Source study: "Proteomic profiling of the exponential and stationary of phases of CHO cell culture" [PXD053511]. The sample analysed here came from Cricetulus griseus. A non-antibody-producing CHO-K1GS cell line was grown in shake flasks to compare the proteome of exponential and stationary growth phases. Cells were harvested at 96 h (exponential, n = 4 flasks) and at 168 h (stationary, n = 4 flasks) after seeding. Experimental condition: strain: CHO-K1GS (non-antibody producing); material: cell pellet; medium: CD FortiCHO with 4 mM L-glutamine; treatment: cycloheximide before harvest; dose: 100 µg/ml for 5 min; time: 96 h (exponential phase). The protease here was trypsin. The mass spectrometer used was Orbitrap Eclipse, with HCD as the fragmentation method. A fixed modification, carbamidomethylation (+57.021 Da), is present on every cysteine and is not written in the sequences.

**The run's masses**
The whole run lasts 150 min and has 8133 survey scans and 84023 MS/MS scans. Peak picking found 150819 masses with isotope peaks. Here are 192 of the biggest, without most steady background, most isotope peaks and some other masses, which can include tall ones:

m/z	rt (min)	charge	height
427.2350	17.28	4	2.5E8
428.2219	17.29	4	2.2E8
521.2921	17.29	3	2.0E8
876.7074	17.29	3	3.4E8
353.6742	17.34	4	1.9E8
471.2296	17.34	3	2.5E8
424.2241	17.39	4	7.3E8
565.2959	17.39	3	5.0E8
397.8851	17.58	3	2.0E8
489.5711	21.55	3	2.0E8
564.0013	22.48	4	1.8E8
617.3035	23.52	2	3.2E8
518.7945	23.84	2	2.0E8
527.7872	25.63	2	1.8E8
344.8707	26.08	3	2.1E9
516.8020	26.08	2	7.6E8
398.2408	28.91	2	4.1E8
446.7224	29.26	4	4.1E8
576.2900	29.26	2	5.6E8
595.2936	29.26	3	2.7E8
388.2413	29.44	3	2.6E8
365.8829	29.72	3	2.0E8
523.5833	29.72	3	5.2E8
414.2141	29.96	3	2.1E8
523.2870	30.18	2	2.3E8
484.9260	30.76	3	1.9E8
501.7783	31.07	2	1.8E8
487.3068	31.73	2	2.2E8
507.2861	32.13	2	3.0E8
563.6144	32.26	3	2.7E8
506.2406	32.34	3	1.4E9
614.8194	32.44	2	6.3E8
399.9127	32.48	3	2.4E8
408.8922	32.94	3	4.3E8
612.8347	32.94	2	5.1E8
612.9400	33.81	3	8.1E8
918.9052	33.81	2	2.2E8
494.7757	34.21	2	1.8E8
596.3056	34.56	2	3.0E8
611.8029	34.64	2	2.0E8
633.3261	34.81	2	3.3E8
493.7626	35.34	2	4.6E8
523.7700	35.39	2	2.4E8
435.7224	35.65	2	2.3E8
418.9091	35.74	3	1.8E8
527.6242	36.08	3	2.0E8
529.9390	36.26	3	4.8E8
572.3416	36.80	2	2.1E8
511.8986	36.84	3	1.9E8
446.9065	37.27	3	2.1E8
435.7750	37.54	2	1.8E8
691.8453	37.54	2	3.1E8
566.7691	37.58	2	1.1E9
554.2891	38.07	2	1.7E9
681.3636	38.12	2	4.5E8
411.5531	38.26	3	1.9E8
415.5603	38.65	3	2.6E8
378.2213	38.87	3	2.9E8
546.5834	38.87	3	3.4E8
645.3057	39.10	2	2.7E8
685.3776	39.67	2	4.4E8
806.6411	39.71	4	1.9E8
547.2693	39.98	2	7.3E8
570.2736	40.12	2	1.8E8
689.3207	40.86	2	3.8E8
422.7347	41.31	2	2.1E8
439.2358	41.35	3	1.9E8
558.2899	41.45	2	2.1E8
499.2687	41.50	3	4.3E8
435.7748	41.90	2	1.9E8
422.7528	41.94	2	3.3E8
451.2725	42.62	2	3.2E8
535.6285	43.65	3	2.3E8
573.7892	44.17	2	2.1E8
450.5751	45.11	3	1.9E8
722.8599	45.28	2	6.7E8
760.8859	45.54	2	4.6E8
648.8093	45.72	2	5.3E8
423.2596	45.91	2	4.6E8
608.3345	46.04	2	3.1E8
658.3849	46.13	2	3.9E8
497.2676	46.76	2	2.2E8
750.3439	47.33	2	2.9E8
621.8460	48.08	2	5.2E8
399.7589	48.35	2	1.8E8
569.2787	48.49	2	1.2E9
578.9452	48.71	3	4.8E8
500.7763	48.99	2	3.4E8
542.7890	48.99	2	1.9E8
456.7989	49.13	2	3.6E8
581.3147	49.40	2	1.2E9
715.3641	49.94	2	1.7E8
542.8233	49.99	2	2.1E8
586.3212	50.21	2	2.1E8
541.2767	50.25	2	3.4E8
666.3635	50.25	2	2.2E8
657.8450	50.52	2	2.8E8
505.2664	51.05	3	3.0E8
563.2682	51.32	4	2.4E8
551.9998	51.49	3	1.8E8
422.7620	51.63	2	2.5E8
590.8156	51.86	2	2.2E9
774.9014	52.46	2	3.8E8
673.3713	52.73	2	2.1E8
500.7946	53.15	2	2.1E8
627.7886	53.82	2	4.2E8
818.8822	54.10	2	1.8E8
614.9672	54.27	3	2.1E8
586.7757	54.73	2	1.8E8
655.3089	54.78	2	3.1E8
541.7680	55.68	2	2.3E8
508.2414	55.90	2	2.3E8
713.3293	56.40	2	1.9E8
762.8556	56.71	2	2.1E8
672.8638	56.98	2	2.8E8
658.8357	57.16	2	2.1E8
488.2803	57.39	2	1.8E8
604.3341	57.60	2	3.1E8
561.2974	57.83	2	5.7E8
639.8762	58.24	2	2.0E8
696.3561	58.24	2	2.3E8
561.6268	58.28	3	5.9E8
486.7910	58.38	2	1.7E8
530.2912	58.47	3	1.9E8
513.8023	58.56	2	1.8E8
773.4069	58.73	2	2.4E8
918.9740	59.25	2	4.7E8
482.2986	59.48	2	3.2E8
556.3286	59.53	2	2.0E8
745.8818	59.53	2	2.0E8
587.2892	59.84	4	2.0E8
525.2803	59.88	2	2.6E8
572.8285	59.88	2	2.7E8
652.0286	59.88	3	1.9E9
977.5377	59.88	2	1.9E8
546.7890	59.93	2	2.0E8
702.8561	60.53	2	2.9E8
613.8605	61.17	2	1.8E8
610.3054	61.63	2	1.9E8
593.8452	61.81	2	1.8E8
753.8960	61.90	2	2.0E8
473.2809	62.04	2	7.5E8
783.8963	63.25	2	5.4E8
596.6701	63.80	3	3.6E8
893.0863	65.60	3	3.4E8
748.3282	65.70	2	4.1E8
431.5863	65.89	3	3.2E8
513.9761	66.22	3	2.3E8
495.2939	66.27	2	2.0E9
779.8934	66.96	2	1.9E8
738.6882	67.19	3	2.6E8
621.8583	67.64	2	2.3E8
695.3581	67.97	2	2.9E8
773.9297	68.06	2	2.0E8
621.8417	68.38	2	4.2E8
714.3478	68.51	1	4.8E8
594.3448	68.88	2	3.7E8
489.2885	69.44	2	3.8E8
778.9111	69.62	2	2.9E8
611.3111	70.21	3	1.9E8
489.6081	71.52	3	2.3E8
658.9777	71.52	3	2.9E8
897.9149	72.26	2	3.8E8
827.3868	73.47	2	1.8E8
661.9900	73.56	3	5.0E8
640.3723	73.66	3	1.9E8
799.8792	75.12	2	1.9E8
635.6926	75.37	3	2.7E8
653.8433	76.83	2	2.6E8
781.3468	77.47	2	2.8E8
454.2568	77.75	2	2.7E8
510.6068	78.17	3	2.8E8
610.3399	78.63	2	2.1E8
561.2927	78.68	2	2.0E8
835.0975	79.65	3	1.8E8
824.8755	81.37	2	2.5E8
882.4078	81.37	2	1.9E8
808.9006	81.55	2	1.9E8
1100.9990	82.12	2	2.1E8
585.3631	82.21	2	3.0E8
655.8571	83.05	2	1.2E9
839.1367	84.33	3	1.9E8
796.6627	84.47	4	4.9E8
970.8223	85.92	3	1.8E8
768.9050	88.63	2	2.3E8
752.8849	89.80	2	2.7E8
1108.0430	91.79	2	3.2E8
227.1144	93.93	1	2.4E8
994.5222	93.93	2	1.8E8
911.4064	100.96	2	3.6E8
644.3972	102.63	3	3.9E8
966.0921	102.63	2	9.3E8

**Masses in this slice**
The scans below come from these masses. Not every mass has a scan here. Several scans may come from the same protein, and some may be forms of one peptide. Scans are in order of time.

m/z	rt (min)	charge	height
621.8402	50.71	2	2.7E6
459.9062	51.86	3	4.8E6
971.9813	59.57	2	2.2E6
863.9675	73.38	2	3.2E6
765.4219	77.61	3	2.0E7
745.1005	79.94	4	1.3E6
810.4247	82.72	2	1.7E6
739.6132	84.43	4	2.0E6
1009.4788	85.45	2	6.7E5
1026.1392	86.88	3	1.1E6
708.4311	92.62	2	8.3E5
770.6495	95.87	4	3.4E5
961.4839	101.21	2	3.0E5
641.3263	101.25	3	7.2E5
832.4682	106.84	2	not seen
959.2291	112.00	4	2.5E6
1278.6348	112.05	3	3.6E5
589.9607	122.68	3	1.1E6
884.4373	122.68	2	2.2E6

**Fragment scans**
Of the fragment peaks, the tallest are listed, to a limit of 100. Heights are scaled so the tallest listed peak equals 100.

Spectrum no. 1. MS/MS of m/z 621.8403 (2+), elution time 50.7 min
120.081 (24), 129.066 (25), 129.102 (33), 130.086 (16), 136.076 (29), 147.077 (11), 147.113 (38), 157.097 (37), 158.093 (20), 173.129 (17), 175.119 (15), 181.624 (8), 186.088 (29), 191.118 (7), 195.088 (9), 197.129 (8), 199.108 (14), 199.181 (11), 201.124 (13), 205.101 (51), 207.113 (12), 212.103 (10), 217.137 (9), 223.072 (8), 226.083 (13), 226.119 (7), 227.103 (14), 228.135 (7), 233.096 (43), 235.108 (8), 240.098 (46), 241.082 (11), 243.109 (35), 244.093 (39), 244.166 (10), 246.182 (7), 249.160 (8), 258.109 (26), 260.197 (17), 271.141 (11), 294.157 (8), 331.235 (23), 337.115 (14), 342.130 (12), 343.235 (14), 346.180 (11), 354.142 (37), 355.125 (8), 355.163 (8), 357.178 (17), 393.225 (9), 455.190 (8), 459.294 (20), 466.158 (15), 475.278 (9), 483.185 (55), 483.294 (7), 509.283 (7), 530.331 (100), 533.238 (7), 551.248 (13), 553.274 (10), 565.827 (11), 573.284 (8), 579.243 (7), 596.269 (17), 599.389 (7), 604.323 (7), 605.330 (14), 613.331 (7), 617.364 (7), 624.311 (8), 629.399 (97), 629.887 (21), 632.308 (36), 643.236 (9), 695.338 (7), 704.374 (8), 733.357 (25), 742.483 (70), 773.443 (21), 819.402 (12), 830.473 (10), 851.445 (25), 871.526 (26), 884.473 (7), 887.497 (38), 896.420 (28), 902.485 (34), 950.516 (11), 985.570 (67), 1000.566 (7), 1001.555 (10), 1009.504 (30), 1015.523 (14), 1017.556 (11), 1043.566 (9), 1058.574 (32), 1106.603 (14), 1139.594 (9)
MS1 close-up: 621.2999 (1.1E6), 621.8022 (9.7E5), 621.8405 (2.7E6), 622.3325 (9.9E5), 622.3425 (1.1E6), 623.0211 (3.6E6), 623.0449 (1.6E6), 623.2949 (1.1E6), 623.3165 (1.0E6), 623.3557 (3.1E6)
Match: EQNELVAQALK
How sure: high, 99%
From: DnaJ homolog subfamily C member 13 isoform X2 (Dnajc13, A0A9J7K856)
Explained peaks:
y1-H2O	129.102
y1-NH3	130.086
y1	147.113
b2-H2O	240.098
b2-NH3	241.082
b2	258.109
y2	260.197
int(AQA)	271.141
y3	331.235
b3-H2O	354.142
b3-NH3	355.125
int(NEL)	357.178
y4	459.294
b4-H2O	483.185
y5	530.331
b5-H2O	596.269
parent-NH3²⁺	613.331
y6	629.399
b6-H2O	695.338
y7	742.483
y8	871.526
y9	985.570
Looks chimeric with: TMLYTPQEMK [z=2] - b2 233.096, b3 346.180, y5 632.308, y6 733.357, y7 896.420, y8 1009.504

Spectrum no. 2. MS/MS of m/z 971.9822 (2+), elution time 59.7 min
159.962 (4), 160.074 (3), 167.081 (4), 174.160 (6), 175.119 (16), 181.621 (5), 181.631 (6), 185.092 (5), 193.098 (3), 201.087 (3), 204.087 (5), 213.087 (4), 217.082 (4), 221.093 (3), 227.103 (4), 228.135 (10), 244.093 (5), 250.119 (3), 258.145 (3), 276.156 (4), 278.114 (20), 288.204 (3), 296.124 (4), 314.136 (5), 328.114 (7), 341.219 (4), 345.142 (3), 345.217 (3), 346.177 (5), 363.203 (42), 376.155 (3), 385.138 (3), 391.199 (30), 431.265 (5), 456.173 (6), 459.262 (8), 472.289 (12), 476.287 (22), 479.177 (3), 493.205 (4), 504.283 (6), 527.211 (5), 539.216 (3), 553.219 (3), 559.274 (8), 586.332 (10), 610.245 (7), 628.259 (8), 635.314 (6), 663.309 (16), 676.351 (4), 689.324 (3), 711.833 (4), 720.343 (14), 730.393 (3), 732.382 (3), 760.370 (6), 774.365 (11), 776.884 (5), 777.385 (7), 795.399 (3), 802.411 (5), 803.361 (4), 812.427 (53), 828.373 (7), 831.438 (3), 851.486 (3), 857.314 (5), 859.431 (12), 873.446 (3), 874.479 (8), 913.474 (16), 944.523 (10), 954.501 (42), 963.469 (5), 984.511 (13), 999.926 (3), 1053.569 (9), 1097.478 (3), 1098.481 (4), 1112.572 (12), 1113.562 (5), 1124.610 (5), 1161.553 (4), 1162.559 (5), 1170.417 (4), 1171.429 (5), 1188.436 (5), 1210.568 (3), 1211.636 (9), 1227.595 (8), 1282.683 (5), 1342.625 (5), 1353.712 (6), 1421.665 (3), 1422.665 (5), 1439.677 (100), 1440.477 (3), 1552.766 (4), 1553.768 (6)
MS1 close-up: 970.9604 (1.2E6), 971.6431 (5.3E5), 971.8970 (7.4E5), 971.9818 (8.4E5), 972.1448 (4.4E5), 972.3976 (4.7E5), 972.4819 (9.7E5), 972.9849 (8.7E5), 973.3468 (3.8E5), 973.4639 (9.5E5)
Match: LGGYLPDDQATPENPTVR
How sure: high, 99%
From: DnaJ homolog subfamily C member 13 isoform X2 (Dnajc13, A0A9J7K856)
Explained peaks:
y1	175.119
int(PD-CO)	185.092
int(GY-CO)	193.098
int(PD)	213.087
int(GY)	221.093
int(PE)	227.103
b3	228.135
int(DQ)	244.093
int(GGY)	278.114
int(PDD)	328.114
a4	363.203
b4	391.199
int(PDDQ)	456.173
y4	472.289
a5	476.287
b5	504.283
int(PDDQA)	527.211
y5	586.332
int(PDDQAT)	628.259
y12-NH3²⁺	663.309
y13-NH3²⁺	711.833
y13²⁺	720.343
y14²⁺	776.884
y14²⁺ iso1	777.385
y7-NH3	795.399
y7	812.427
y8	913.474
parent-NH3²⁺	963.469
y9	984.511
y10	1112.572
b12-H2O	1210.568
y11	1227.595
y12	1342.625
y13-H2O	1421.665
y13-H2O iso1	1422.665
y13	1439.677
y14	1552.766
y14 iso1	1553.768

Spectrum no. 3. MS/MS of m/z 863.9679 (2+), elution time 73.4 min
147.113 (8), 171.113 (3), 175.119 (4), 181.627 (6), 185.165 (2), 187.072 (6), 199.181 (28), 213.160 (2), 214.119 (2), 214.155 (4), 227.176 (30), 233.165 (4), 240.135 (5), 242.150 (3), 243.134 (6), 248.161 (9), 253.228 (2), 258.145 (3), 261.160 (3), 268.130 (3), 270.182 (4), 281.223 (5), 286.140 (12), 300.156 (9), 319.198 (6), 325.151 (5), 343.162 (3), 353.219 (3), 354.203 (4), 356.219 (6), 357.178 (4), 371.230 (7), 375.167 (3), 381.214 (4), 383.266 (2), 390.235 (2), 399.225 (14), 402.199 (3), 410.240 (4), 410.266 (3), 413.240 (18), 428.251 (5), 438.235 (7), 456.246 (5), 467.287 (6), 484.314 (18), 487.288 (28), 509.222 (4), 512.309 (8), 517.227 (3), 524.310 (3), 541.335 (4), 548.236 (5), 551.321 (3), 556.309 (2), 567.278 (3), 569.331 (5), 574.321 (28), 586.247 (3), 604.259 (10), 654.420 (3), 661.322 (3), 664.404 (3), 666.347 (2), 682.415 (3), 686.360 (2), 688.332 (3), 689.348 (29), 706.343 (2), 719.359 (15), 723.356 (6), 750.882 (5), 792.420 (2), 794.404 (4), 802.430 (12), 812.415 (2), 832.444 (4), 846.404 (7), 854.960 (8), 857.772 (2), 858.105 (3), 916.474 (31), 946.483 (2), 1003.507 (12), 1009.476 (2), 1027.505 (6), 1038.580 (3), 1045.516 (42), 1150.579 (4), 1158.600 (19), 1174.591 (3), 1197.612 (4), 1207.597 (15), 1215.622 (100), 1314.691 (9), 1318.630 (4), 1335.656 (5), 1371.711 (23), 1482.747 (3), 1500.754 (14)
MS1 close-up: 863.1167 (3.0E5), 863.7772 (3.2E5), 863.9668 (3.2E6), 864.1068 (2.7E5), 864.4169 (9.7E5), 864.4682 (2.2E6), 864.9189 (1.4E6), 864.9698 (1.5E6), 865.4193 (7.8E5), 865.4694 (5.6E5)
Match: LLEGVGLENIDSPAATK
How sure: high, 99%
From: DnaJ homolog subfamily C member 13 isoform X2 (Dnajc13, A0A9J7K856)
Explained peaks:
y1	147.113
int(GL)	171.113
int(EG)	187.072
a2	199.181
int(GVG)	214.119
b2	227.176
int(PAA)	240.135
int(LE)	243.134
y2	248.161
int(EGV-H2O)	268.130
int(VGL)	270.182
int(EGV)	286.140
int(LEG)	300.156
y3	319.198
int(NID)	343.162
b3	356.219
int(LEN)	357.178
y4	390.235
int(LEGV)	399.225
b4	413.240
a5	484.314
y5	487.288
b5	512.309
a6	541.335
b6-H2O	551.321
y6-H2O	556.309
b6	569.331
y6	574.321
a7	654.420
b7-H2O	664.404
b7	682.415
y14²⁺	686.360
y7	689.348
y15²⁺	750.882
y8	802.430
parent-H2O²⁺	854.960
y9	916.474
y10-H2O	1027.505
b10	1038.580
y10	1045.516
y11	1158.600
y12-H2O	1197.612
y12	1215.622
y13	1314.691
y14	1371.711
y15-H2O	1482.747
y15	1500.754
Looks chimeric with: YTQQGFGNLPICMAK [z=2] - y4 509.222, y6 719.359, y7 832.444, y8 946.483, y9 1003.507, b9 1009.476, y10 1150.579, y11 1207.597, y12 1335.656

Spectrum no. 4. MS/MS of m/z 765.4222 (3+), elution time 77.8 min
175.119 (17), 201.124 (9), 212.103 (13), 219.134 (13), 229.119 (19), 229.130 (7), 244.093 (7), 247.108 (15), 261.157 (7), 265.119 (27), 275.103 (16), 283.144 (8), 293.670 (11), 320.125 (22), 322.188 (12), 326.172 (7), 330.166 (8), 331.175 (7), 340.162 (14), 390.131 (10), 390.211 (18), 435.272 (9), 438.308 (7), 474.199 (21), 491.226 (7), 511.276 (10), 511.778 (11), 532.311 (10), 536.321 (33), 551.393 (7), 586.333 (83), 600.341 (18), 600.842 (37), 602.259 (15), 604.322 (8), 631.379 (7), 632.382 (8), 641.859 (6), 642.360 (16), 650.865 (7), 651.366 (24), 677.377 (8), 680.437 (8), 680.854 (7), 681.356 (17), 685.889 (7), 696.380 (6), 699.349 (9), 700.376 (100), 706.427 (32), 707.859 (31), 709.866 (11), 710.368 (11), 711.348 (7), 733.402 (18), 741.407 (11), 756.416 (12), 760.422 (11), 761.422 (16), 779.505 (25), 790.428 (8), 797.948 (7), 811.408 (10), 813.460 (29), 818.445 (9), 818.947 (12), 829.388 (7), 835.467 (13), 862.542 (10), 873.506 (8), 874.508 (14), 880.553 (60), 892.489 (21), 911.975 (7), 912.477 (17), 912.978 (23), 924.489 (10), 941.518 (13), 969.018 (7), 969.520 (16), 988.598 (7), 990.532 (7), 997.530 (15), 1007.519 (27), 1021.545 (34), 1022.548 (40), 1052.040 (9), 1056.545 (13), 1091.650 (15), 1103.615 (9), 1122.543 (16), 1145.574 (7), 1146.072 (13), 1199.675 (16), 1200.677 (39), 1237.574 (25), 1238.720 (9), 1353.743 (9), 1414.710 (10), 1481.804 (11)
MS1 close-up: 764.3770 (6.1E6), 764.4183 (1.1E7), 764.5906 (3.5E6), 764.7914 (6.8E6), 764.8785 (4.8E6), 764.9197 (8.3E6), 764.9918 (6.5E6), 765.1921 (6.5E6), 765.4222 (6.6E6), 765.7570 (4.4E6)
Match: KPVILEVTPGGFDQINPVTNR
How sure: high, 99%
From: DnaJ homolog subfamily C member 13 isoform X2 (Dnajc13, A0A9J7K856)
Explained peaks:
y1	175.119
int(PGG)	212.103
y5²⁺	293.670
int(EVT)	330.166
y3	390.211
b4	438.308
int(PGGFD)	474.199
b5	551.393
y5	586.333
int(PGGFDQ)	602.259
b13²⁺	677.377
b6	680.437
y13-NH3²⁺	699.349
y6	700.376
y13²⁺	707.859
b14²⁺	741.407
b7	779.505
b15²⁺	797.948
y7	813.460
b8-H2O	862.542
b8	880.553
y8-NH3	924.489
y8	941.518
y9	1056.545
b11	1091.650
b12	1238.720
b13	1353.743
y13	1414.710
b14	1481.804
Looks chimeric with: GDFFPPERPQQLPHGLGGIGMGLGPGGQPIDANHLNK [z=5] - y2 261.157, b3 320.125, y6 696.380, y7 811.408, y9 1021.545

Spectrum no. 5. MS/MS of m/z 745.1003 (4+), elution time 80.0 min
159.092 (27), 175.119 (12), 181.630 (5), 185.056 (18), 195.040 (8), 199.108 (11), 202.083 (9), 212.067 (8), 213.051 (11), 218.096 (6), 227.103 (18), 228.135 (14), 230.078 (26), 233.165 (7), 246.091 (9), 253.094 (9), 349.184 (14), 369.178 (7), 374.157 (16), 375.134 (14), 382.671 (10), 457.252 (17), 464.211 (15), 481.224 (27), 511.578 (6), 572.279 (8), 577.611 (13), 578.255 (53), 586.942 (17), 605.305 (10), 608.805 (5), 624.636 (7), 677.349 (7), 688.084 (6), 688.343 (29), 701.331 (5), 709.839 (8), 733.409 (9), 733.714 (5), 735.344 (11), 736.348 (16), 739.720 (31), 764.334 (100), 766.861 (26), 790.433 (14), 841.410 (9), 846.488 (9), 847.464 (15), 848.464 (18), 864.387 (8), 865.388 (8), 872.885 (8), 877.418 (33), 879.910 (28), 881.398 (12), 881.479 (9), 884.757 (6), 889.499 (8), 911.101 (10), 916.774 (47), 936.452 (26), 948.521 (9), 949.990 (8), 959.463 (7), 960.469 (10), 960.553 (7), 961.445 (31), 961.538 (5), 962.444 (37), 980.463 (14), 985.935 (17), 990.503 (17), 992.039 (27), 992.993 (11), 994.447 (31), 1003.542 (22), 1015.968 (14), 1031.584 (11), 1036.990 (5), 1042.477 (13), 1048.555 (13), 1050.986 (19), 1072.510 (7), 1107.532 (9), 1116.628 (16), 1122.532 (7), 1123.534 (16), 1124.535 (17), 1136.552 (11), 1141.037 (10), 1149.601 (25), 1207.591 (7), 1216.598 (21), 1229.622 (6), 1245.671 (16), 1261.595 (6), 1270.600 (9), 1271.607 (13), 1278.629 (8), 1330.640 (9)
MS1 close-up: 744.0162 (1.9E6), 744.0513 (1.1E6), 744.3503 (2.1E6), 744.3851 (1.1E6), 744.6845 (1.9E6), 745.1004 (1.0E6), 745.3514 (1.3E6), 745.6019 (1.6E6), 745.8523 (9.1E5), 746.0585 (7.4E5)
Match: DNPEAAVHIFEGTHENPELIWNDSSR
How sure: high, 99%
From: DnaJ homolog subfamily C member 13 isoform X2 (Dnajc13, A0A9J7K856)
Explained peaks:
immonium W	159.092
y1	175.119
a2	202.083
b2-H2O	212.067
b2-NH3	213.051
b2	230.078
y3	349.184
int(PEAA)	369.178
y6-NH3²⁺	374.157
y6²⁺	382.671
y4	464.211
y5	578.255
int(PEAAVH)	605.305
y10²⁺	608.805
y6	764.334
y22³⁺	841.410
b16-NH3²⁺	872.885
y7	877.418
b16²⁺	881.398
y24³⁺	916.774
b18-NH3²⁺	985.935
y8	990.503
b18²⁺	994.447
y17²⁺	1015.968
b19-NH3²⁺	1042.477
b19²⁺	1050.986
y18²⁺	1072.510
b20²⁺	1107.532
y19²⁺	1141.037
y10	1216.598
y11	1330.640
Looks chimeric with: NMELNVLDSLNTK [z=2] - b2 246.091, b3 375.134, y6 677.349, b6 701.331, y7 790.433, y8 889.499, y9 1003.542, y10 1116.628, y11 1245.671

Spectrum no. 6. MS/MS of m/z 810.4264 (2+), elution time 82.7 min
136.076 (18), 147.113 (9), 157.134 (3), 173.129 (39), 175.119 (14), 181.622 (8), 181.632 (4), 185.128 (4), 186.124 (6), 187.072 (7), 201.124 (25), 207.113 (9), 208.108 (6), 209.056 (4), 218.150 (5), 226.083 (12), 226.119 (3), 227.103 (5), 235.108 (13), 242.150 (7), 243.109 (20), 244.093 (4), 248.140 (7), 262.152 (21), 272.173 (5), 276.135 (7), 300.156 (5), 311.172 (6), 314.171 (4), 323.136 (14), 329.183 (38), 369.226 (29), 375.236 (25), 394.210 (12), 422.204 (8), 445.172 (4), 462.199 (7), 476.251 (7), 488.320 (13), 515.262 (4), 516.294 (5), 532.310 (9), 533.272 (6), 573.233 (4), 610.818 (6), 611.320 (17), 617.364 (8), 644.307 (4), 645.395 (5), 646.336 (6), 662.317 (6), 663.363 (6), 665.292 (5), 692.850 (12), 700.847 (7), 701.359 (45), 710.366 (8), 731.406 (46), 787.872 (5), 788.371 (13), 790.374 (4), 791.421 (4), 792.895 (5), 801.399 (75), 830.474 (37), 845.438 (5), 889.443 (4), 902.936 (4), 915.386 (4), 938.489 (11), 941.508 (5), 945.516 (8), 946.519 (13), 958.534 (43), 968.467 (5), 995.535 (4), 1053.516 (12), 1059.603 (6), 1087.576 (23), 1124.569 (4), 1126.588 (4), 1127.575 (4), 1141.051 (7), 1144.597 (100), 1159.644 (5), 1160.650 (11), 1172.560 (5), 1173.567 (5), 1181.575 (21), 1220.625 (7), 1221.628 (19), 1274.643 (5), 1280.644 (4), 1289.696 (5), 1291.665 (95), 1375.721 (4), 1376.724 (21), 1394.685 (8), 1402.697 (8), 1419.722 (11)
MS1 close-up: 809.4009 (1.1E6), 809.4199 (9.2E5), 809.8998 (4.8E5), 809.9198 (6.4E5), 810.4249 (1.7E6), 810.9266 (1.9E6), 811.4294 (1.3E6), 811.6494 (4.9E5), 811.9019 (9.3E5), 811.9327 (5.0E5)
Match: SLQFGEQVNEILSR
How sure: high, 99%
From: DnaJ homolog subfamily C member 13 isoform X2 (Dnajc13, A0A9J7K856)
Explained peaks:
a2	173.129
y1	175.119
int(GE)	187.072
b2	201.124
int(NE-H2O)	226.083
int(LQ)	242.150
int(NE)	244.093
int(QF-CO)	248.140
y2	262.152
int(QF)	276.135
b3-H2O	311.172
b3	329.183
y3	375.236
int(QFGE)	462.199
b4	476.251
y4	488.320
b5-H2O	515.262
b5	533.272
y5	617.364
b6-H2O	644.307
y11²⁺	646.336
b6	662.317
y12-H2O²⁺	701.359
y12²⁺	710.366
y6	731.406
b7	790.374
y7	830.474
b8	889.443
y8-NH3	941.508
y8	958.534
y9	1087.576
y10-H2O	1126.588
y10-NH3	1127.575
y10	1144.597
y11-NH3	1274.643
y11	1291.665
y12-NH3	1402.697
y12	1419.722
Looks chimeric with: NQSETLNWLSNAIK [z=2] - y1 147.113, b2 243.109, y5 532.310, y6 645.395, y8 945.516, y10 1159.644, y12 1375.721

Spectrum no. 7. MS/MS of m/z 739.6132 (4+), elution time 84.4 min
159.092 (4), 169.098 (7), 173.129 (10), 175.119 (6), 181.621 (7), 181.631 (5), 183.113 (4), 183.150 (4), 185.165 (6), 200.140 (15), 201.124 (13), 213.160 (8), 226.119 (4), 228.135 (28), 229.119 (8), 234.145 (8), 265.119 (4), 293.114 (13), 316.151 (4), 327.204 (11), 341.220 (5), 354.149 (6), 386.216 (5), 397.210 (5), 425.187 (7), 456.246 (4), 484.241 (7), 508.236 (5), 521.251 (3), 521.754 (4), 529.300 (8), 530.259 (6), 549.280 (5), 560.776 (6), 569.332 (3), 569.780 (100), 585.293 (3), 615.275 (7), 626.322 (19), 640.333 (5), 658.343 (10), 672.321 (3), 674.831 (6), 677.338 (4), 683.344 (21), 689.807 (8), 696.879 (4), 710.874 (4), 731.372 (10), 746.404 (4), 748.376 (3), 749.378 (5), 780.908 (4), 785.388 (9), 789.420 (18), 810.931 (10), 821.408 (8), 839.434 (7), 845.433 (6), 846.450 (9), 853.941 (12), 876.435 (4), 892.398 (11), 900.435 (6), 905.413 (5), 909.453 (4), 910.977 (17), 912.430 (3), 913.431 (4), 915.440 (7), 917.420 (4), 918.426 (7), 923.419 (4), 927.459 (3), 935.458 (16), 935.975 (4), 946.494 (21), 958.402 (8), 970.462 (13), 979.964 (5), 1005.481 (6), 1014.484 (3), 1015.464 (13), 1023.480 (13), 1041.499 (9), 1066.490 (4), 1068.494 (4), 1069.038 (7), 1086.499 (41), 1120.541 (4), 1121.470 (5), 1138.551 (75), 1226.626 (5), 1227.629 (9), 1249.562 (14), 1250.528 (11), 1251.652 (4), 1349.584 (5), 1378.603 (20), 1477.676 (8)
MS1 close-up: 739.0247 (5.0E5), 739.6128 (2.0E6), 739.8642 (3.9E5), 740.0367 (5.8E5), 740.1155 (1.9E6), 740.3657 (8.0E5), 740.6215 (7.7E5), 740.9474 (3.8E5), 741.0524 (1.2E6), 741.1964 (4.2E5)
Match: KPPMMSIDDAYEVLNLPAGQGLHDESK
How sure: high, 99%
From: DnaJ homolog subfamily C member 13 isoform X2 (Dnajc13, A0A9J7K856)
Explained peaks:
int(PA)	169.098
int(SI-CO)	173.129
int(SI-H2O)	183.113
int(VL-CO)	185.165
int(LN-CO)	200.140
int(SI)	201.124
int(VL)	213.160
int(PAG)	226.119
int(LN)	228.135
y2	234.145
int(YE-CO)	265.119
int(YE)	293.114
int(SID)	316.151
int(VLN)	327.204
int(LNL)	341.220
int(EVLN)	456.246
b9²⁺	508.236
y10²⁺	521.251
y10²⁺ iso1	521.754
y11-H2O²⁺	560.776
y11²⁺	569.780
b5	585.293
y5	615.275
y12²⁺	626.322
b6	672.321
y13-NH3²⁺	674.831
y13²⁺	683.344
b12²⁺	689.807
y14-NH3²⁺	731.372
y15-NH3²⁺	780.908
y7	785.388
y15²⁺	789.420
y16-NH3²⁺	845.433
y16²⁺	853.941
b8	900.435
b16²⁺	909.453
y9	970.462
b9	1015.464
y10-H2O	1023.480
y10	1041.499
b10-H2O	1068.494
b10	1086.499
y11-H2O	1120.541
y11	1138.551
b11	1249.562
b12	1378.603
b13	1477.676
Looks chimeric with: DIILREDLEELQAQYPNR [z=3] - y1 175.119, b2 229.119, y3 386.216, y4 549.280, y5 677.338, y6 748.376, y7 876.435, b10 1226.626

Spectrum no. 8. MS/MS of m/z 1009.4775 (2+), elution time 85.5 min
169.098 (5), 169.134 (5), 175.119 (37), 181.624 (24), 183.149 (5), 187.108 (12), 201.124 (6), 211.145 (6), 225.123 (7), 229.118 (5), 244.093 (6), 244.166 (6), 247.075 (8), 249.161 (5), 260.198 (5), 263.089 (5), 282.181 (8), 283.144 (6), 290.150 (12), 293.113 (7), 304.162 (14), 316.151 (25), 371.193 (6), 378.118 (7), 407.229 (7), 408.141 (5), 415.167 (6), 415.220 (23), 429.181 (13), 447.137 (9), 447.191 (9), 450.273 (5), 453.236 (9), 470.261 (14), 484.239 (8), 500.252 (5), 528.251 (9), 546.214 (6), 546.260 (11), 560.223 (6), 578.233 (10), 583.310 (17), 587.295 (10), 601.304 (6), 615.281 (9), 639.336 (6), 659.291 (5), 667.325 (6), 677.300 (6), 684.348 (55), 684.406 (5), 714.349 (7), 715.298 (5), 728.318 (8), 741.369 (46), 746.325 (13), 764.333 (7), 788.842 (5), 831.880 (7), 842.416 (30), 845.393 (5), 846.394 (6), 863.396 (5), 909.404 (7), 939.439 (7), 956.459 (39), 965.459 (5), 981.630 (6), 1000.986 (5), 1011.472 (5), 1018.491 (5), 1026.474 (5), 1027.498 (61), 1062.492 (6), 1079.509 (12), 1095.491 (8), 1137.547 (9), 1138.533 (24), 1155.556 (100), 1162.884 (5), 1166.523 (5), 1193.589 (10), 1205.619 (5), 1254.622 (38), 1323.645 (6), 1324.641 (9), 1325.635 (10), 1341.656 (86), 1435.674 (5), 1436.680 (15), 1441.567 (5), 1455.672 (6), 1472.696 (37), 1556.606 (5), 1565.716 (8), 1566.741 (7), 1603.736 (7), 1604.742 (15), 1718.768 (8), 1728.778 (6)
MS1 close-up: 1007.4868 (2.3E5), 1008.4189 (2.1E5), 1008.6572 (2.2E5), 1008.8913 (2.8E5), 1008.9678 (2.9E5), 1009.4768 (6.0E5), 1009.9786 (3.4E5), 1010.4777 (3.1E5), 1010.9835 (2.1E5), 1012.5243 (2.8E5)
Match: VSLDMMSVQANTGPPWER
How sure: high, 99%
From: KDEL motif-containing protein 1 (H671_2g5847, A0A061IJC9)
Explained peaks:
b2-H2O	169.098
y1	175.119
b2	187.108
int(SL)	201.124
int(LD)	229.118
int(DM)	247.075
int(MM)	263.089
b3-H2O	282.181
y2	304.162
int(SLD)	316.151
int(DMM)	378.118
b4	415.220
int(SLDM)	447.191
b5-H2O	528.251
b5	546.260
y4	587.295
b6-H2O	659.291
y5-NH3	667.325
b6	677.300
y5	684.348
y6	741.369
b7-H2O	746.325
b7	764.333
y7	842.416
b8-H2O	845.393
b8	863.396
y8-NH3	939.439
y8	956.459
y9	1027.498
b10	1062.492
y10-H2O	1137.547
y10-NH3	1138.533
y10	1155.556
y11	1254.622
y12-H2O	1323.645
y12-NH3	1324.641
y12-NH3 iso1	1325.635
y12	1341.656
y13-NH3	1455.672
y13	1472.696
y14	1603.736
y15	1718.768

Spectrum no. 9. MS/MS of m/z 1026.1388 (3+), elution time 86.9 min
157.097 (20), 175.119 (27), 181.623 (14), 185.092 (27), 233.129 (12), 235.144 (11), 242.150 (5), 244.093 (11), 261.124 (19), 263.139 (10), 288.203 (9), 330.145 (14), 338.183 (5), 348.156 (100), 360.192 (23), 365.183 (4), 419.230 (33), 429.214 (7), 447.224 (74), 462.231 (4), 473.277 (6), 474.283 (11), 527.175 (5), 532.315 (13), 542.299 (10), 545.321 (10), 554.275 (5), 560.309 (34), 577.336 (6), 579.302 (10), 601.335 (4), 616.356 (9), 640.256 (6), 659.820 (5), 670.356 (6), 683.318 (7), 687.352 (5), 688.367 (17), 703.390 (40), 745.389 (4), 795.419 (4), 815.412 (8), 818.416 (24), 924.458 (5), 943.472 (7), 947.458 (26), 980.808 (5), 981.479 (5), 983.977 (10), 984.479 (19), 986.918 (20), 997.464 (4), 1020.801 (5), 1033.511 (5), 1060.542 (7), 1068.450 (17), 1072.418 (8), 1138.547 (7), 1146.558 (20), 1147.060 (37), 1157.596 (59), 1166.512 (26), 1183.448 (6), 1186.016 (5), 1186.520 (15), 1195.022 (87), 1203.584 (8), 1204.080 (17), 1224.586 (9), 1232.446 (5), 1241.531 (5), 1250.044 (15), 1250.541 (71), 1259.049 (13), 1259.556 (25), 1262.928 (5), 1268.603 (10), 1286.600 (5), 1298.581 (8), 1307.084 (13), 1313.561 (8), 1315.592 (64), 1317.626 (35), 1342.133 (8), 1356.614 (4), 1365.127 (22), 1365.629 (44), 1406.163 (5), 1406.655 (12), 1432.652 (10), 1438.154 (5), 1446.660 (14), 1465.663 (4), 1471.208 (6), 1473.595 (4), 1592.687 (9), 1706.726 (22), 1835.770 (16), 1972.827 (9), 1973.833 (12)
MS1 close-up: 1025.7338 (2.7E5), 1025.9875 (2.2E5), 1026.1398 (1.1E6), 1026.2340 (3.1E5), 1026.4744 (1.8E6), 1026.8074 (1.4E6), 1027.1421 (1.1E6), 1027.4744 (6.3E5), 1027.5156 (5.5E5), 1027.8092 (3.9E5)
Match: SPYVLQGPVYHENCDCPLEDSAAWLR
How sure: high, 99%
From: KDEL motif-containing protein 1 (H671_2g5847, A0A061IJC9)
Explained peaks:
a2	157.097
y1	175.119
b2	185.092
int(PY-CO)	233.129
int(YV-CO)	235.144
int(LQ)	242.150
int(EN)	244.093
int(PY)	261.124
int(YV)	263.139
y2	288.203
b3-H2O	330.145
b3	348.156
int(PYV)	360.192
a4	419.230
b4-H2O	429.214
b4	447.224
int(PYVL)	473.277
y3	474.283
a5	532.315
b5-H2O	542.299
y4	545.321
b5	560.309
y10²⁺	579.302
int(PYVLQ)	601.335
y5	616.356
b6-H2O	670.356
b6	688.367
y6	703.390
b7	745.389
y7	818.416
y8	947.458
y16²⁺	986.918
y9	1060.542
y17²⁺	1068.450
y10	1157.596
y19²⁺	1166.512
y20-H2O²⁺	1186.016
y20-H2O²⁺ iso1	1186.520
y20²⁺	1195.022
y21-H2O²⁺	1250.044
y21-NH3²⁺	1250.541
y21²⁺	1259.049
y21²⁺ iso1	1259.556
y22-NH3²⁺	1307.084
y22²⁺	1315.592
y11	1317.626
y23-NH3²⁺	1356.614
y23²⁺	1365.127
y23²⁺ iso1	1365.629
y12	1432.652
y24-NH3²⁺	1438.154
y24²⁺	1446.660
y13	1592.687
y14	1706.726
y15	1835.770
y16	1972.827
y16 iso1	1973.833

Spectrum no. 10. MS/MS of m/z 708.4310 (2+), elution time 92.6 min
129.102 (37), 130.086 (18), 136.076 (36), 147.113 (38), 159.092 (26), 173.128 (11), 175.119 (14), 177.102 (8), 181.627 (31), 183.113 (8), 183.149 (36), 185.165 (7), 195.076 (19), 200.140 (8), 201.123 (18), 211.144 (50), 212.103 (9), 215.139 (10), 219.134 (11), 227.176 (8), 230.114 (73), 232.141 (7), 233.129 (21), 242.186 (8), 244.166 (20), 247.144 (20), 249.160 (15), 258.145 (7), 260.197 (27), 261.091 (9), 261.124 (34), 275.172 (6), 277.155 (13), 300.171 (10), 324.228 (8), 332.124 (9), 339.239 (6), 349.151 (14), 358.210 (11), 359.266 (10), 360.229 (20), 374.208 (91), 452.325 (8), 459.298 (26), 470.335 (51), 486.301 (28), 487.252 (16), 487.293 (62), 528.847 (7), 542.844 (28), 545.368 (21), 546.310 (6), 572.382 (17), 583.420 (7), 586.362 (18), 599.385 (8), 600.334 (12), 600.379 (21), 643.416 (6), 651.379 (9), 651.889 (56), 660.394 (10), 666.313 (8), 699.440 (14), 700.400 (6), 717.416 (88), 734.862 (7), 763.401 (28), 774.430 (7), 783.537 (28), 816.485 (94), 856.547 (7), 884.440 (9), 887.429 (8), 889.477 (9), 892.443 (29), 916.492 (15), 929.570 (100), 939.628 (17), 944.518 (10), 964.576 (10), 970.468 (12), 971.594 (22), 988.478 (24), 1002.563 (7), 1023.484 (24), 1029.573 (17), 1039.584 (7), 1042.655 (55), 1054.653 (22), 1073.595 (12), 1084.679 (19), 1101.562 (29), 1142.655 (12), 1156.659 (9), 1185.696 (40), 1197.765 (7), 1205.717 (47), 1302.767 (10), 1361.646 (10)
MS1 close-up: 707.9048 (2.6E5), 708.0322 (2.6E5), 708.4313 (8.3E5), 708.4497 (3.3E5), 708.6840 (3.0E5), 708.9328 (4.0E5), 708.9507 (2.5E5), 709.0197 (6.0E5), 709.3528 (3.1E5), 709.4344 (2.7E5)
Match: LPYLLVGDSVVLK
How sure: high, 99%
From: KDEL motif-containing protein 1 (H671_2g5847, A0A061IJC9)
Explained peaks:
y1-H2O	129.102
y1-NH3	130.086
immonium Y	136.076
y1	147.113
a2	183.149
b2	211.144
int(LL)	227.176
int(PY-CO)	233.129
y2-H2O	242.186
int(YL-CO)	249.160
y2	260.197
int(PY)	261.124
int(YL)	277.155
y3	359.266
b3	374.208
a4	459.298
b4	487.293
y5	545.368
a5	572.382
int(PYLLV)	586.362
b5	600.379
y12²⁺	651.889
y6	660.394
b6	699.440
y7	717.416
y8	816.485
y9	929.570
b10-H2O	1039.584
y10	1042.655
b11	1156.659
y11	1205.717
y12	1302.767
Looks chimeric with: TQMDGVSLLPILK [z=2] - b2 230.114, y4 470.335, y5 583.420, y7 783.537, y9 939.628, y10 1054.653, y11 1185.696

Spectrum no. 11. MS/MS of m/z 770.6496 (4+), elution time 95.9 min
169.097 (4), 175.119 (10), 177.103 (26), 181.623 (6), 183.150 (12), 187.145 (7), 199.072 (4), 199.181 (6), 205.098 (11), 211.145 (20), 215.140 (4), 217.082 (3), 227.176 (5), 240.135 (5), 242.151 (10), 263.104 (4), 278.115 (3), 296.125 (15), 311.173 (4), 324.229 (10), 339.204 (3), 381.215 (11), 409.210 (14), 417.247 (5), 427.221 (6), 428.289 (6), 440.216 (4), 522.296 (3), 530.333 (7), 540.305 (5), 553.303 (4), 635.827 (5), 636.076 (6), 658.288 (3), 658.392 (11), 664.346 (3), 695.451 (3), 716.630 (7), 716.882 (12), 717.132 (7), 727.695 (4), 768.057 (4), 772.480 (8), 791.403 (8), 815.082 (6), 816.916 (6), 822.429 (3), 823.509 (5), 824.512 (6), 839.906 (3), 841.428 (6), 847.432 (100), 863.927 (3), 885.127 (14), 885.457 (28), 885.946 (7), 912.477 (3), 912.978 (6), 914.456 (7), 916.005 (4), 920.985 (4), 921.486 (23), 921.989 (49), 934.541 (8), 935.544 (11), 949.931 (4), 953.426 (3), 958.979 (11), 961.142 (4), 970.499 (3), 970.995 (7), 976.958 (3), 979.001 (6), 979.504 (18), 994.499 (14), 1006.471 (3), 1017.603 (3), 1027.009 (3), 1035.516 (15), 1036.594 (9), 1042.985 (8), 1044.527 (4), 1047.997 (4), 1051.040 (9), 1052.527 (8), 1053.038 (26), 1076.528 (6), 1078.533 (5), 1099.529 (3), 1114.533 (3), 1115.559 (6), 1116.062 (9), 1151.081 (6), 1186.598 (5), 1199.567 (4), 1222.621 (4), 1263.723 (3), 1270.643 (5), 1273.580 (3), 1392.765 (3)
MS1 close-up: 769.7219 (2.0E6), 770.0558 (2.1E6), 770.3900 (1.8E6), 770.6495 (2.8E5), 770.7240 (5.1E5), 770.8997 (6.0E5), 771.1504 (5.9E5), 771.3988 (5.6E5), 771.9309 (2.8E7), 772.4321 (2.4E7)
Match: ESPLLPAAAELAFHTVNCSALNAEELRR
How sure: high, 99%
From: DnaJ homolog subfamily C member 13 isoform X2 (Dnajc13, A0A9J7K856)
Explained peaks:
y1	175.119
b2-H2O	199.072
b2	217.082
int(PAA)	240.135
b3-H2O	296.125
int(PAAA)	311.173
int(PLL)	324.229
b4-H2O	409.210
b4	427.221
int(PAAAE)	440.216
b5-H2O	522.296
b5	540.305
int(PAAAEL)	553.303
y26⁴⁺	716.630
y26⁴⁺ iso1	716.882
y26⁴⁺ iso2	717.132
y21³⁺	791.403
y22³⁺	815.082
y14²⁺	816.916
y23³⁺	847.432
y24³⁺	885.127
y24³⁺ iso1	885.457
y16²⁺	958.979
y17²⁺	994.499
y18²⁺	1051.040
y19²⁺	1115.559
y19²⁺ iso1	1116.062
y20²⁺	1151.081
y21²⁺	1186.598
y23²⁺	1270.643
Looks chimeric with: GFFDPNTHENLTYLQLLER [z=3] - b2 205.098, y3 417.247, y4 530.333, y5 658.392, y7 934.541

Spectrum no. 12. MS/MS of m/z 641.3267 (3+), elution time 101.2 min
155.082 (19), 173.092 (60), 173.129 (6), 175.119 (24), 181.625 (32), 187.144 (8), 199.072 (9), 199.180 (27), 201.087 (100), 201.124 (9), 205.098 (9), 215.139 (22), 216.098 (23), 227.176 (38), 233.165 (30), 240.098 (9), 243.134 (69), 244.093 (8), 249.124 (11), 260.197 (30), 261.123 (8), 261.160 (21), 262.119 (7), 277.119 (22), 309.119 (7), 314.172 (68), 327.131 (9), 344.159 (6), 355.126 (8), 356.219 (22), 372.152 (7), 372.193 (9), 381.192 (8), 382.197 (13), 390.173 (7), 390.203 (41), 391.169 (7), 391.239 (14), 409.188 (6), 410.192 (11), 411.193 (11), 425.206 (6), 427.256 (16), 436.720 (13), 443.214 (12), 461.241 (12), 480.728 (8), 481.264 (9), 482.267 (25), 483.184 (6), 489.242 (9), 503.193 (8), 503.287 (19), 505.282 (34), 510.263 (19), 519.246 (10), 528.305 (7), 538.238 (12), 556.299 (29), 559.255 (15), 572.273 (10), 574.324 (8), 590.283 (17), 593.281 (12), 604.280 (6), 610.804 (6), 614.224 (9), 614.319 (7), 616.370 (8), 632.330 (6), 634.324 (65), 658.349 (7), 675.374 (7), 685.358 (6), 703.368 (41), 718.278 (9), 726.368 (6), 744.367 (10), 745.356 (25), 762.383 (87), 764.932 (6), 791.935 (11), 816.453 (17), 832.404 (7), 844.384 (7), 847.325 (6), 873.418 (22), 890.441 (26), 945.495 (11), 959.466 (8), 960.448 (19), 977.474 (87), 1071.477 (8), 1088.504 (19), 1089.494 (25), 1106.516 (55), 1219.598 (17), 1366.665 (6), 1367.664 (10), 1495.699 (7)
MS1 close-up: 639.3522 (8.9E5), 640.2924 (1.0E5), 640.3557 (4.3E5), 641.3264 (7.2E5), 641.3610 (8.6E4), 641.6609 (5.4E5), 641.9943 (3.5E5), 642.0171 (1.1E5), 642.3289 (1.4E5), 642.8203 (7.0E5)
Match: AELLEFLESQQENMIK
How sure: high, 99%
From: DnaJ homolog subfamily C member 13 isoform X2 (Dnajc13, A0A9J7K856)
Explained peaks:
a2	173.092
int(LL-CO)	199.180
b2	201.087
int(EL-CO)	215.139
int(SQ)	216.098
int(LL)	227.176
int(FL-CO)	233.165
int(EL)	243.134
int(EN)	244.093
int(EF-CO)	249.124
y2	260.197
int(FL)	261.160
int(EF)	277.119
b3	314.172
int(SQQ)	344.159
int(ELL)	356.219
int(QEN)	372.152
int(LEF-H2O)	372.193
int(LEF)	390.203
y3	391.239
b4	427.256
y7-H2O²⁺	436.720
y8-NH3²⁺	480.728
y8²⁺	489.242
int(QENM)	503.193
int(LLEF)	503.287
y4	505.282
int(EFLE)	519.246
a5	528.305
b5	556.299
y5	634.324
a6	675.374
b6-H2O	685.358
b6	703.368
y6-H2O	744.367
y6-NH3	745.356
y6	762.383
b7	816.453
y7-NH3	873.418
y7	890.441
b8	945.495
y8-H2O	959.466
y8-NH3	960.448
y8	977.474
y9-H2O	1088.504
y9-NH3	1089.494
y9	1106.516
y10	1219.598
y11	1366.665
y12	1495.699

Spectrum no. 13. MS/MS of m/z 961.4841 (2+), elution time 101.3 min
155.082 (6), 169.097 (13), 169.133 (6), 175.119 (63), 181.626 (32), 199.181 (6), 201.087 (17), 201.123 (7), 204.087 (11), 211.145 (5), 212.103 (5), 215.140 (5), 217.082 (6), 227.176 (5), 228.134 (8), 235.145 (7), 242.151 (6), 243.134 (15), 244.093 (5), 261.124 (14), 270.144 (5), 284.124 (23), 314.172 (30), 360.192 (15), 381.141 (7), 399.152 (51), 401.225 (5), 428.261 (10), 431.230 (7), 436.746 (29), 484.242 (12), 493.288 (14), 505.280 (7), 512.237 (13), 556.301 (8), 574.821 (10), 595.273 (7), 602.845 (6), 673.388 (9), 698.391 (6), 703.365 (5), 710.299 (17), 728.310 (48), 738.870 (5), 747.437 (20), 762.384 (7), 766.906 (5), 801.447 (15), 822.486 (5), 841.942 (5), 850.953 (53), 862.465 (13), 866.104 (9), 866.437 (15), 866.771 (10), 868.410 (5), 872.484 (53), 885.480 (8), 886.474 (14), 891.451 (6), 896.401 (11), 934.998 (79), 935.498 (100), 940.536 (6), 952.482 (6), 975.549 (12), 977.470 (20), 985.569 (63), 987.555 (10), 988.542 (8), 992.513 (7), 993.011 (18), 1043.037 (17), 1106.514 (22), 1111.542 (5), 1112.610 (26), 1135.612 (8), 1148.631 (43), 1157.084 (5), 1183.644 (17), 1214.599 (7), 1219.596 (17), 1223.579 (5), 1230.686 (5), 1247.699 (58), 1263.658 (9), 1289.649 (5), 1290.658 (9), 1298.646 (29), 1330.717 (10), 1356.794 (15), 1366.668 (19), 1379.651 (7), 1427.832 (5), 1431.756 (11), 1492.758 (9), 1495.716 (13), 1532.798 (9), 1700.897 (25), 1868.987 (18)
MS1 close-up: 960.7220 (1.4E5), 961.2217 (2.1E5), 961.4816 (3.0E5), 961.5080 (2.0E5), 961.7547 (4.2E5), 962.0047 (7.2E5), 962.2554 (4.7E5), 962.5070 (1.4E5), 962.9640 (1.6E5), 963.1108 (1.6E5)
The same neutral mass as scan 12, in a different charge state and at about the same time. Shared peaks include scan 12's b6, y4, y6, y8, y9, y10, y11 and y12.
Match: AELLEFLESQQENMIK
How sure: fairly high, 90%
From: DnaJ homolog subfamily C member 13 isoform X2 (Dnajc13, A0A9J7K856)
Explained peaks:
b2	201.087
b3	314.172
y4	505.280
b5	556.301
b6	703.365
y6	762.384
parent-H2O²⁺	952.482
y8	977.470
y9	1106.514
y10	1219.596
y11	1366.668
y12	1495.716
Looks chimeric with: KGSITSVQAIYVPADDLTDPAPATTFAHLDATTVLSR [z=4] - y1 175.119, b7 673.388, y7 747.437, b8 801.447, y8 862.465, b9 872.484, y9 975.549, b10 985.569, y10 1112.610, b11 1148.631, y11 1183.644, b12 1247.699, y12 1330.717, y13 1431.756, y14 1532.798, y16 1700.897, y18 1868.987

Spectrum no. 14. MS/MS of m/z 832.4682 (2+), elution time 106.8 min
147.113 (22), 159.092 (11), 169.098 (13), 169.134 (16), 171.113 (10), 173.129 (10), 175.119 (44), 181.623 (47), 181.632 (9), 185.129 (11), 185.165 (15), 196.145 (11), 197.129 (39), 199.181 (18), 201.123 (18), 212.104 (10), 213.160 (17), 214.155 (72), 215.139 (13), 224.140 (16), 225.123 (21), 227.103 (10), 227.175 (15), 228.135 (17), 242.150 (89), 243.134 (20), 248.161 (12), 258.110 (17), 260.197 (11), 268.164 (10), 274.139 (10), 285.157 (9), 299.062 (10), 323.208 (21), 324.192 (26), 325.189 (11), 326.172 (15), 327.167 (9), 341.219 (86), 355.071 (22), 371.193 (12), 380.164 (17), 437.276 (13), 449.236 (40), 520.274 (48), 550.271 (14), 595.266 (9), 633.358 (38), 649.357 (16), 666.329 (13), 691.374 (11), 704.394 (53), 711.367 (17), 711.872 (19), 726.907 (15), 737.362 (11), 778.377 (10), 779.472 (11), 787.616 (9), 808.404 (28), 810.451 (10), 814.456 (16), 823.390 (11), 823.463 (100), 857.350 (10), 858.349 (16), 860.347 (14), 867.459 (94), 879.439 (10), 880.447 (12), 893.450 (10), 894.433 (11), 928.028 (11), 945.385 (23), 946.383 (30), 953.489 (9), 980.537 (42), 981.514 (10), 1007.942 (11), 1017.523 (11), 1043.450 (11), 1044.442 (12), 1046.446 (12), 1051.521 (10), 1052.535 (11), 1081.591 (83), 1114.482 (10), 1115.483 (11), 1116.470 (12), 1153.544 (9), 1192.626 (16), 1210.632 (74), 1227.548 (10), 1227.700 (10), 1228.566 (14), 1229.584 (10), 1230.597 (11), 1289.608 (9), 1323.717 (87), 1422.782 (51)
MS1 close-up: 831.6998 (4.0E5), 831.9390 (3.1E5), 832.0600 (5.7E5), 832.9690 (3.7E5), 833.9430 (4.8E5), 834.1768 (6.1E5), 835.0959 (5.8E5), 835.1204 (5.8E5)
Match: QLVLETLYALASNTK
How sure: high, 99%
From: DnaJ homolog subfamily C member 13 isoform X2 (Dnajc13, A0A9J7K856)
Explained peaks:
y1	147.113
int(AL)	185.129
int(LV-CO)	185.165
int(TL-H2O)	197.129
int(LV)	213.160
a2	214.155
int(TL)	215.139
b2-H2O	224.140
b2-NH3	225.123
b2	242.150
int(LE)	243.134
y2	248.161
b3-H2O	323.208
b3-NH3	324.192
b3	341.219
b4-NH3	437.276
y4	449.236
y5	520.274
y6	633.358
y7	704.394
b7-H2O	779.472
parent-H2O²⁺	823.463
y8	867.459
y9	980.537
y10	1081.591
y11-H2O	1192.626
y11	1210.632
y12	1323.717
y13	1422.782

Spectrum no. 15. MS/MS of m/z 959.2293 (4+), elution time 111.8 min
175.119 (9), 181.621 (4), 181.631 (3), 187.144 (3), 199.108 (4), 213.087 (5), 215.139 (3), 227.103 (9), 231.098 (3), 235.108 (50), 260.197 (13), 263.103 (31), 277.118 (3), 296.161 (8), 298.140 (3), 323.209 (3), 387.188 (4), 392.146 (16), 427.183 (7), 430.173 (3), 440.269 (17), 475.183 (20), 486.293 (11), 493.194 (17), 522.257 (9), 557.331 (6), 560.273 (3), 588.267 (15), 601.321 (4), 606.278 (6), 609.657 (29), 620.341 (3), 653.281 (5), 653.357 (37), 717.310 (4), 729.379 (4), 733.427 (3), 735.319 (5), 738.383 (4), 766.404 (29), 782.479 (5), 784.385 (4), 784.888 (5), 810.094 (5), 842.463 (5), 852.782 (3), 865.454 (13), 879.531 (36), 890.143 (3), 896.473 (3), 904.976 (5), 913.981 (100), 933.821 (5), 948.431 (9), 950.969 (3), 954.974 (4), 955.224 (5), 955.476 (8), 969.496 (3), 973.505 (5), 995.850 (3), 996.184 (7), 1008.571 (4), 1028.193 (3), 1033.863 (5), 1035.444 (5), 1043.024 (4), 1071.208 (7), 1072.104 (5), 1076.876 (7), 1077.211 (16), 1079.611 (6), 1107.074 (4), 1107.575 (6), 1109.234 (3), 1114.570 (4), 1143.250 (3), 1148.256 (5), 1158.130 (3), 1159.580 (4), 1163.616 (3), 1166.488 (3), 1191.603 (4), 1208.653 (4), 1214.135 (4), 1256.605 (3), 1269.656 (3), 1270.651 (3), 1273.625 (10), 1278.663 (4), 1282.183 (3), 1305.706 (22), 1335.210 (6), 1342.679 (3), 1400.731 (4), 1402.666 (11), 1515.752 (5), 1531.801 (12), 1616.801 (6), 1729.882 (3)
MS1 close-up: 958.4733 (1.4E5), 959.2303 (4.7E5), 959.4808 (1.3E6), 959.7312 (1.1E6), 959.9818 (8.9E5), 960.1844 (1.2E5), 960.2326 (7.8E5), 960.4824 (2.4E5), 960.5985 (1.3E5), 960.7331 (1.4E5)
Match: DFETLENWMLQTLKEEPPTPEPEAEPPKAPELK
How sure: high, 99%
From: Thioredoxin domain-containing protein 5 (Txndc5, A0A8C2N4D5)
Explained peaks:
int(TL-CO)	187.144
int(PT)	199.108
int(ET-H2O)	213.087
int(TL)	215.139
int(EP)	227.103
int(ET)	231.098
a2	235.108
y2	260.197
b2	263.103
int(FE)	277.118
int(PPT)	296.161
int(PEA)	298.140
int(PPK)	323.209
int(KEE)	387.188
b3	392.146
int(EPEA)	427.183
int(ENW)	430.173
y8²⁺	440.269
b4-H2O	475.183
y4	486.293
b4	493.194
int(PPTPE)	522.257
y5	557.331
b5-H2O	588.267
b5	606.278
y17³⁺	609.657
int(PPKAPE)	620.341
int(PEPEAE)	653.281
y12²⁺	653.357
b6-H2O	717.310
b6	735.319
y20³⁺	738.383
y14²⁺	766.404
y7	782.479
y16²⁺	865.454
y8	879.531
y24³⁺	890.143
y17-H2O²⁺	904.976
y17²⁺	913.981
y25³⁺	933.821
parent-NH3⁴⁺	954.974
parent-NH3⁴⁺ iso1	955.224
parent-NH3⁴⁺ iso2	955.476
y18-H2O²⁺	969.496
y26³⁺	995.850
y26³⁺ iso1	996.184
y9	1008.571
y27³⁺	1033.863
b8	1035.444
y19²⁺	1043.024
y28³⁺	1076.876
y28³⁺ iso1	1077.211
y10	1079.611
y20²⁺	1107.074
y20²⁺ iso1	1107.575
y29³⁺	1114.570
y30³⁺	1148.256
y21²⁺	1163.616
b9	1166.488
y11	1208.653
y22²⁺	1214.135
y23-NH3²⁺	1269.656
y12	1305.706
y14	1531.801

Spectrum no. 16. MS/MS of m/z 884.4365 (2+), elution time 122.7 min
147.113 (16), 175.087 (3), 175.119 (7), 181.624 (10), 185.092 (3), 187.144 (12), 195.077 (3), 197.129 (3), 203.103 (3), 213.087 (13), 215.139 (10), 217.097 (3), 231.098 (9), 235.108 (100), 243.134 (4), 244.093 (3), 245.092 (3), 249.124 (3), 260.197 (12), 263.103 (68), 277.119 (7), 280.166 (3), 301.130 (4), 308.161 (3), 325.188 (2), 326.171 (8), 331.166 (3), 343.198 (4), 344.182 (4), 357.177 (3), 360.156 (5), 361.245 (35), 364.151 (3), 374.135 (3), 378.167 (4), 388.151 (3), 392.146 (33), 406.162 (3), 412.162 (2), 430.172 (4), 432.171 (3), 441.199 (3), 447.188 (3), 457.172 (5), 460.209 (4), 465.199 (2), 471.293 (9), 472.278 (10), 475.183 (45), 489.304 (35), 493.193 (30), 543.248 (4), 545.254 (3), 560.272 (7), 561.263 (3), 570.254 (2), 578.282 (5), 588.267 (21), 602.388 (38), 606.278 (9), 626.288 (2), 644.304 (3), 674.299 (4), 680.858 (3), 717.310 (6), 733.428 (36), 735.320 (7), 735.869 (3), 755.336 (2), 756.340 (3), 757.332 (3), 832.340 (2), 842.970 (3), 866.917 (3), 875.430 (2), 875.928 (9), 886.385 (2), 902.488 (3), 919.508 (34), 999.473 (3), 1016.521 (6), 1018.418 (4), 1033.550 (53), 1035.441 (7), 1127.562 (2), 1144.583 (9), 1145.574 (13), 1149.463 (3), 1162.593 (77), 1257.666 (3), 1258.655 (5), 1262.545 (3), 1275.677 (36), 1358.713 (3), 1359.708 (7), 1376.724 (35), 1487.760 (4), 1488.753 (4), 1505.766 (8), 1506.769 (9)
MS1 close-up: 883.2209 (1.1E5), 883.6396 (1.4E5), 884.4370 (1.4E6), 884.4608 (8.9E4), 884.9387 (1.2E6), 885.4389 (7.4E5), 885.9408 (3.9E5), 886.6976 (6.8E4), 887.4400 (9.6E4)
Compared with scan 15, this peptide measures about 2066.03 Da lighter. The peaks in common include scan 15's b2, b3, b4, b5, b6, b8 and y2.
Match: DFETLENWMLQTLK
How sure: high, 99%
From: Thioredoxin domain-containing protein 5 (Txndc5, A0A8C2N4D5)
Explained peaks:
y1	147.113
int(TL-CO)	187.144
int(TL-H2O)	197.129
int(ET-CO)	203.103
int(ET-H2O)	213.087
int(TL)	215.139
int(ET)	231.098
a2	235.108
int(LE)	243.134
int(EN)	244.093
b2-H2O	245.092
int(FE-CO)	249.124
y2	260.197
b2	263.103
int(FE)	277.119
int(NW)	301.130
int(LQT-H2O)	325.188
int(ETL-H2O)	326.171
int(LQT)	343.198
int(ETL)	344.182
int(LEN)	357.177
int(FET-H2O)	360.156
y3	361.245
a3	364.151
b3-H2O	374.135
int(FET)	378.167
b3	392.146
int(ENW-H2O)	412.162
int(ENW)	430.172
int(NWM)	432.171
a4	465.199
y4-H2O	471.293
y4-NH3	472.278
b4-H2O	475.183
y4	489.304
b4	493.193
int(NWML)	545.254
a5	578.282
b5-H2O	588.267
y5	602.388
b5	606.278
b6-H2O	717.310
y6	733.428
b6	735.320
b7-NH3	832.340
parent-H2O²⁺	875.430
parent-NH3²⁺	875.928
y7-NH3	902.488
y7	919.508
y8-NH3	1016.521
b8-NH3	1018.418
y8	1033.550
b8	1035.441
y9-H2O	1144.583
y9-NH3	1145.574
b9-NH3	1149.463
y9	1162.593
y10-H2O	1257.666
y10-NH3	1258.655
b10-NH3	1262.545
y10	1275.677
y11-H2O	1358.713
y11-NH3	1359.708
y11	1376.724
y12-H2O	1487.760
y12-NH3	1488.753
y12	1505.766
y12 iso1	1506.769

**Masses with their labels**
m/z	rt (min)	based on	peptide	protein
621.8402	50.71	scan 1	EQNELVAQALK	Dnajc13
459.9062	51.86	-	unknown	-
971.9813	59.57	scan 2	LGGYLPDDQATPENPTVR	Dnajc13
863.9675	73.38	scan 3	LLEGVGLENIDSPAATK	Dnajc13
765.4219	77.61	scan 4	KPVILEVTPGGFDQINPVTNR	Dnajc13
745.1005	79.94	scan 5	DNPEAAVHIFEGTHENPELIWNDSSR	Dnajc13
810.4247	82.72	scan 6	SLQFGEQVNEILSR	Dnajc13
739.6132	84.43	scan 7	KPPMMSIDDAYEVLNLPAGQGLHDESK	Dnajc13
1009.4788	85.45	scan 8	VSLDMMSVQANTGPPWER	KDEL motif-containing protein 1 (A0A061IJC9)
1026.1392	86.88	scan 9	SPYVLQGPVYHENCDCPLEDSAAWLR	KDEL motif-containing protein 1 (A0A061IJC9)
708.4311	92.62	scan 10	LPYLLVGDSVVLK	KDEL motif-containing protein 1 (A0A061IJC9)
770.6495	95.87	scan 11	ESPLLPAAAELAFHTVNCSALNAEELRR	Dnajc13
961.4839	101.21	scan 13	AELLEFLESQQENMIK	Dnajc13
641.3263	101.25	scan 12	AELLEFLESQQENMIK	Dnajc13
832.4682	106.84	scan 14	QLVLETLYALASNTK	Dnajc13
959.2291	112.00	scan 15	DFETLENWMLQTLKEEPPTPEPEAEPPKAPELK	Txndc5
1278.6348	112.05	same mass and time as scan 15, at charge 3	DFETLENWMLQTLKEEPPTPEPEAEPPKAPELK	Txndc5
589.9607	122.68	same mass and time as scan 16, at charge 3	DFETLENWMLQTLK	Txndc5
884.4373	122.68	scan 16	DFETLENWMLQTLK	Txndc5

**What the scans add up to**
- Scans 1, 2, 3, 4, 5, 6, 7, 11, 12, 13 and 14: 10 peptides of DnaJ homolog subfamily C member 13 isoform X2 (Dnajc13, A0A9J7K856). These scans cover residues 144-164, 1311-1337, 1433-1460, 1607-1624, 1668-1683, 1849-1863, 1928-1953, 2138-2148, 2158-2174 and 2187-2200 of its 2261 residues.
- Scans 8, 9 and 10: 3 peptides of KDEL motif-containing protein 1 (H671_2g5847, A0A061IJC9). These scans cover residues 124-149, 283-300 and 377-389 of its 951 residues.
- Scans 15 and 16: 2 peptides of Thioredoxin domain-containing protein 5 (Txndc5, A0A8C2N4D5). These scans cover residues 142-174 of its 417 residues.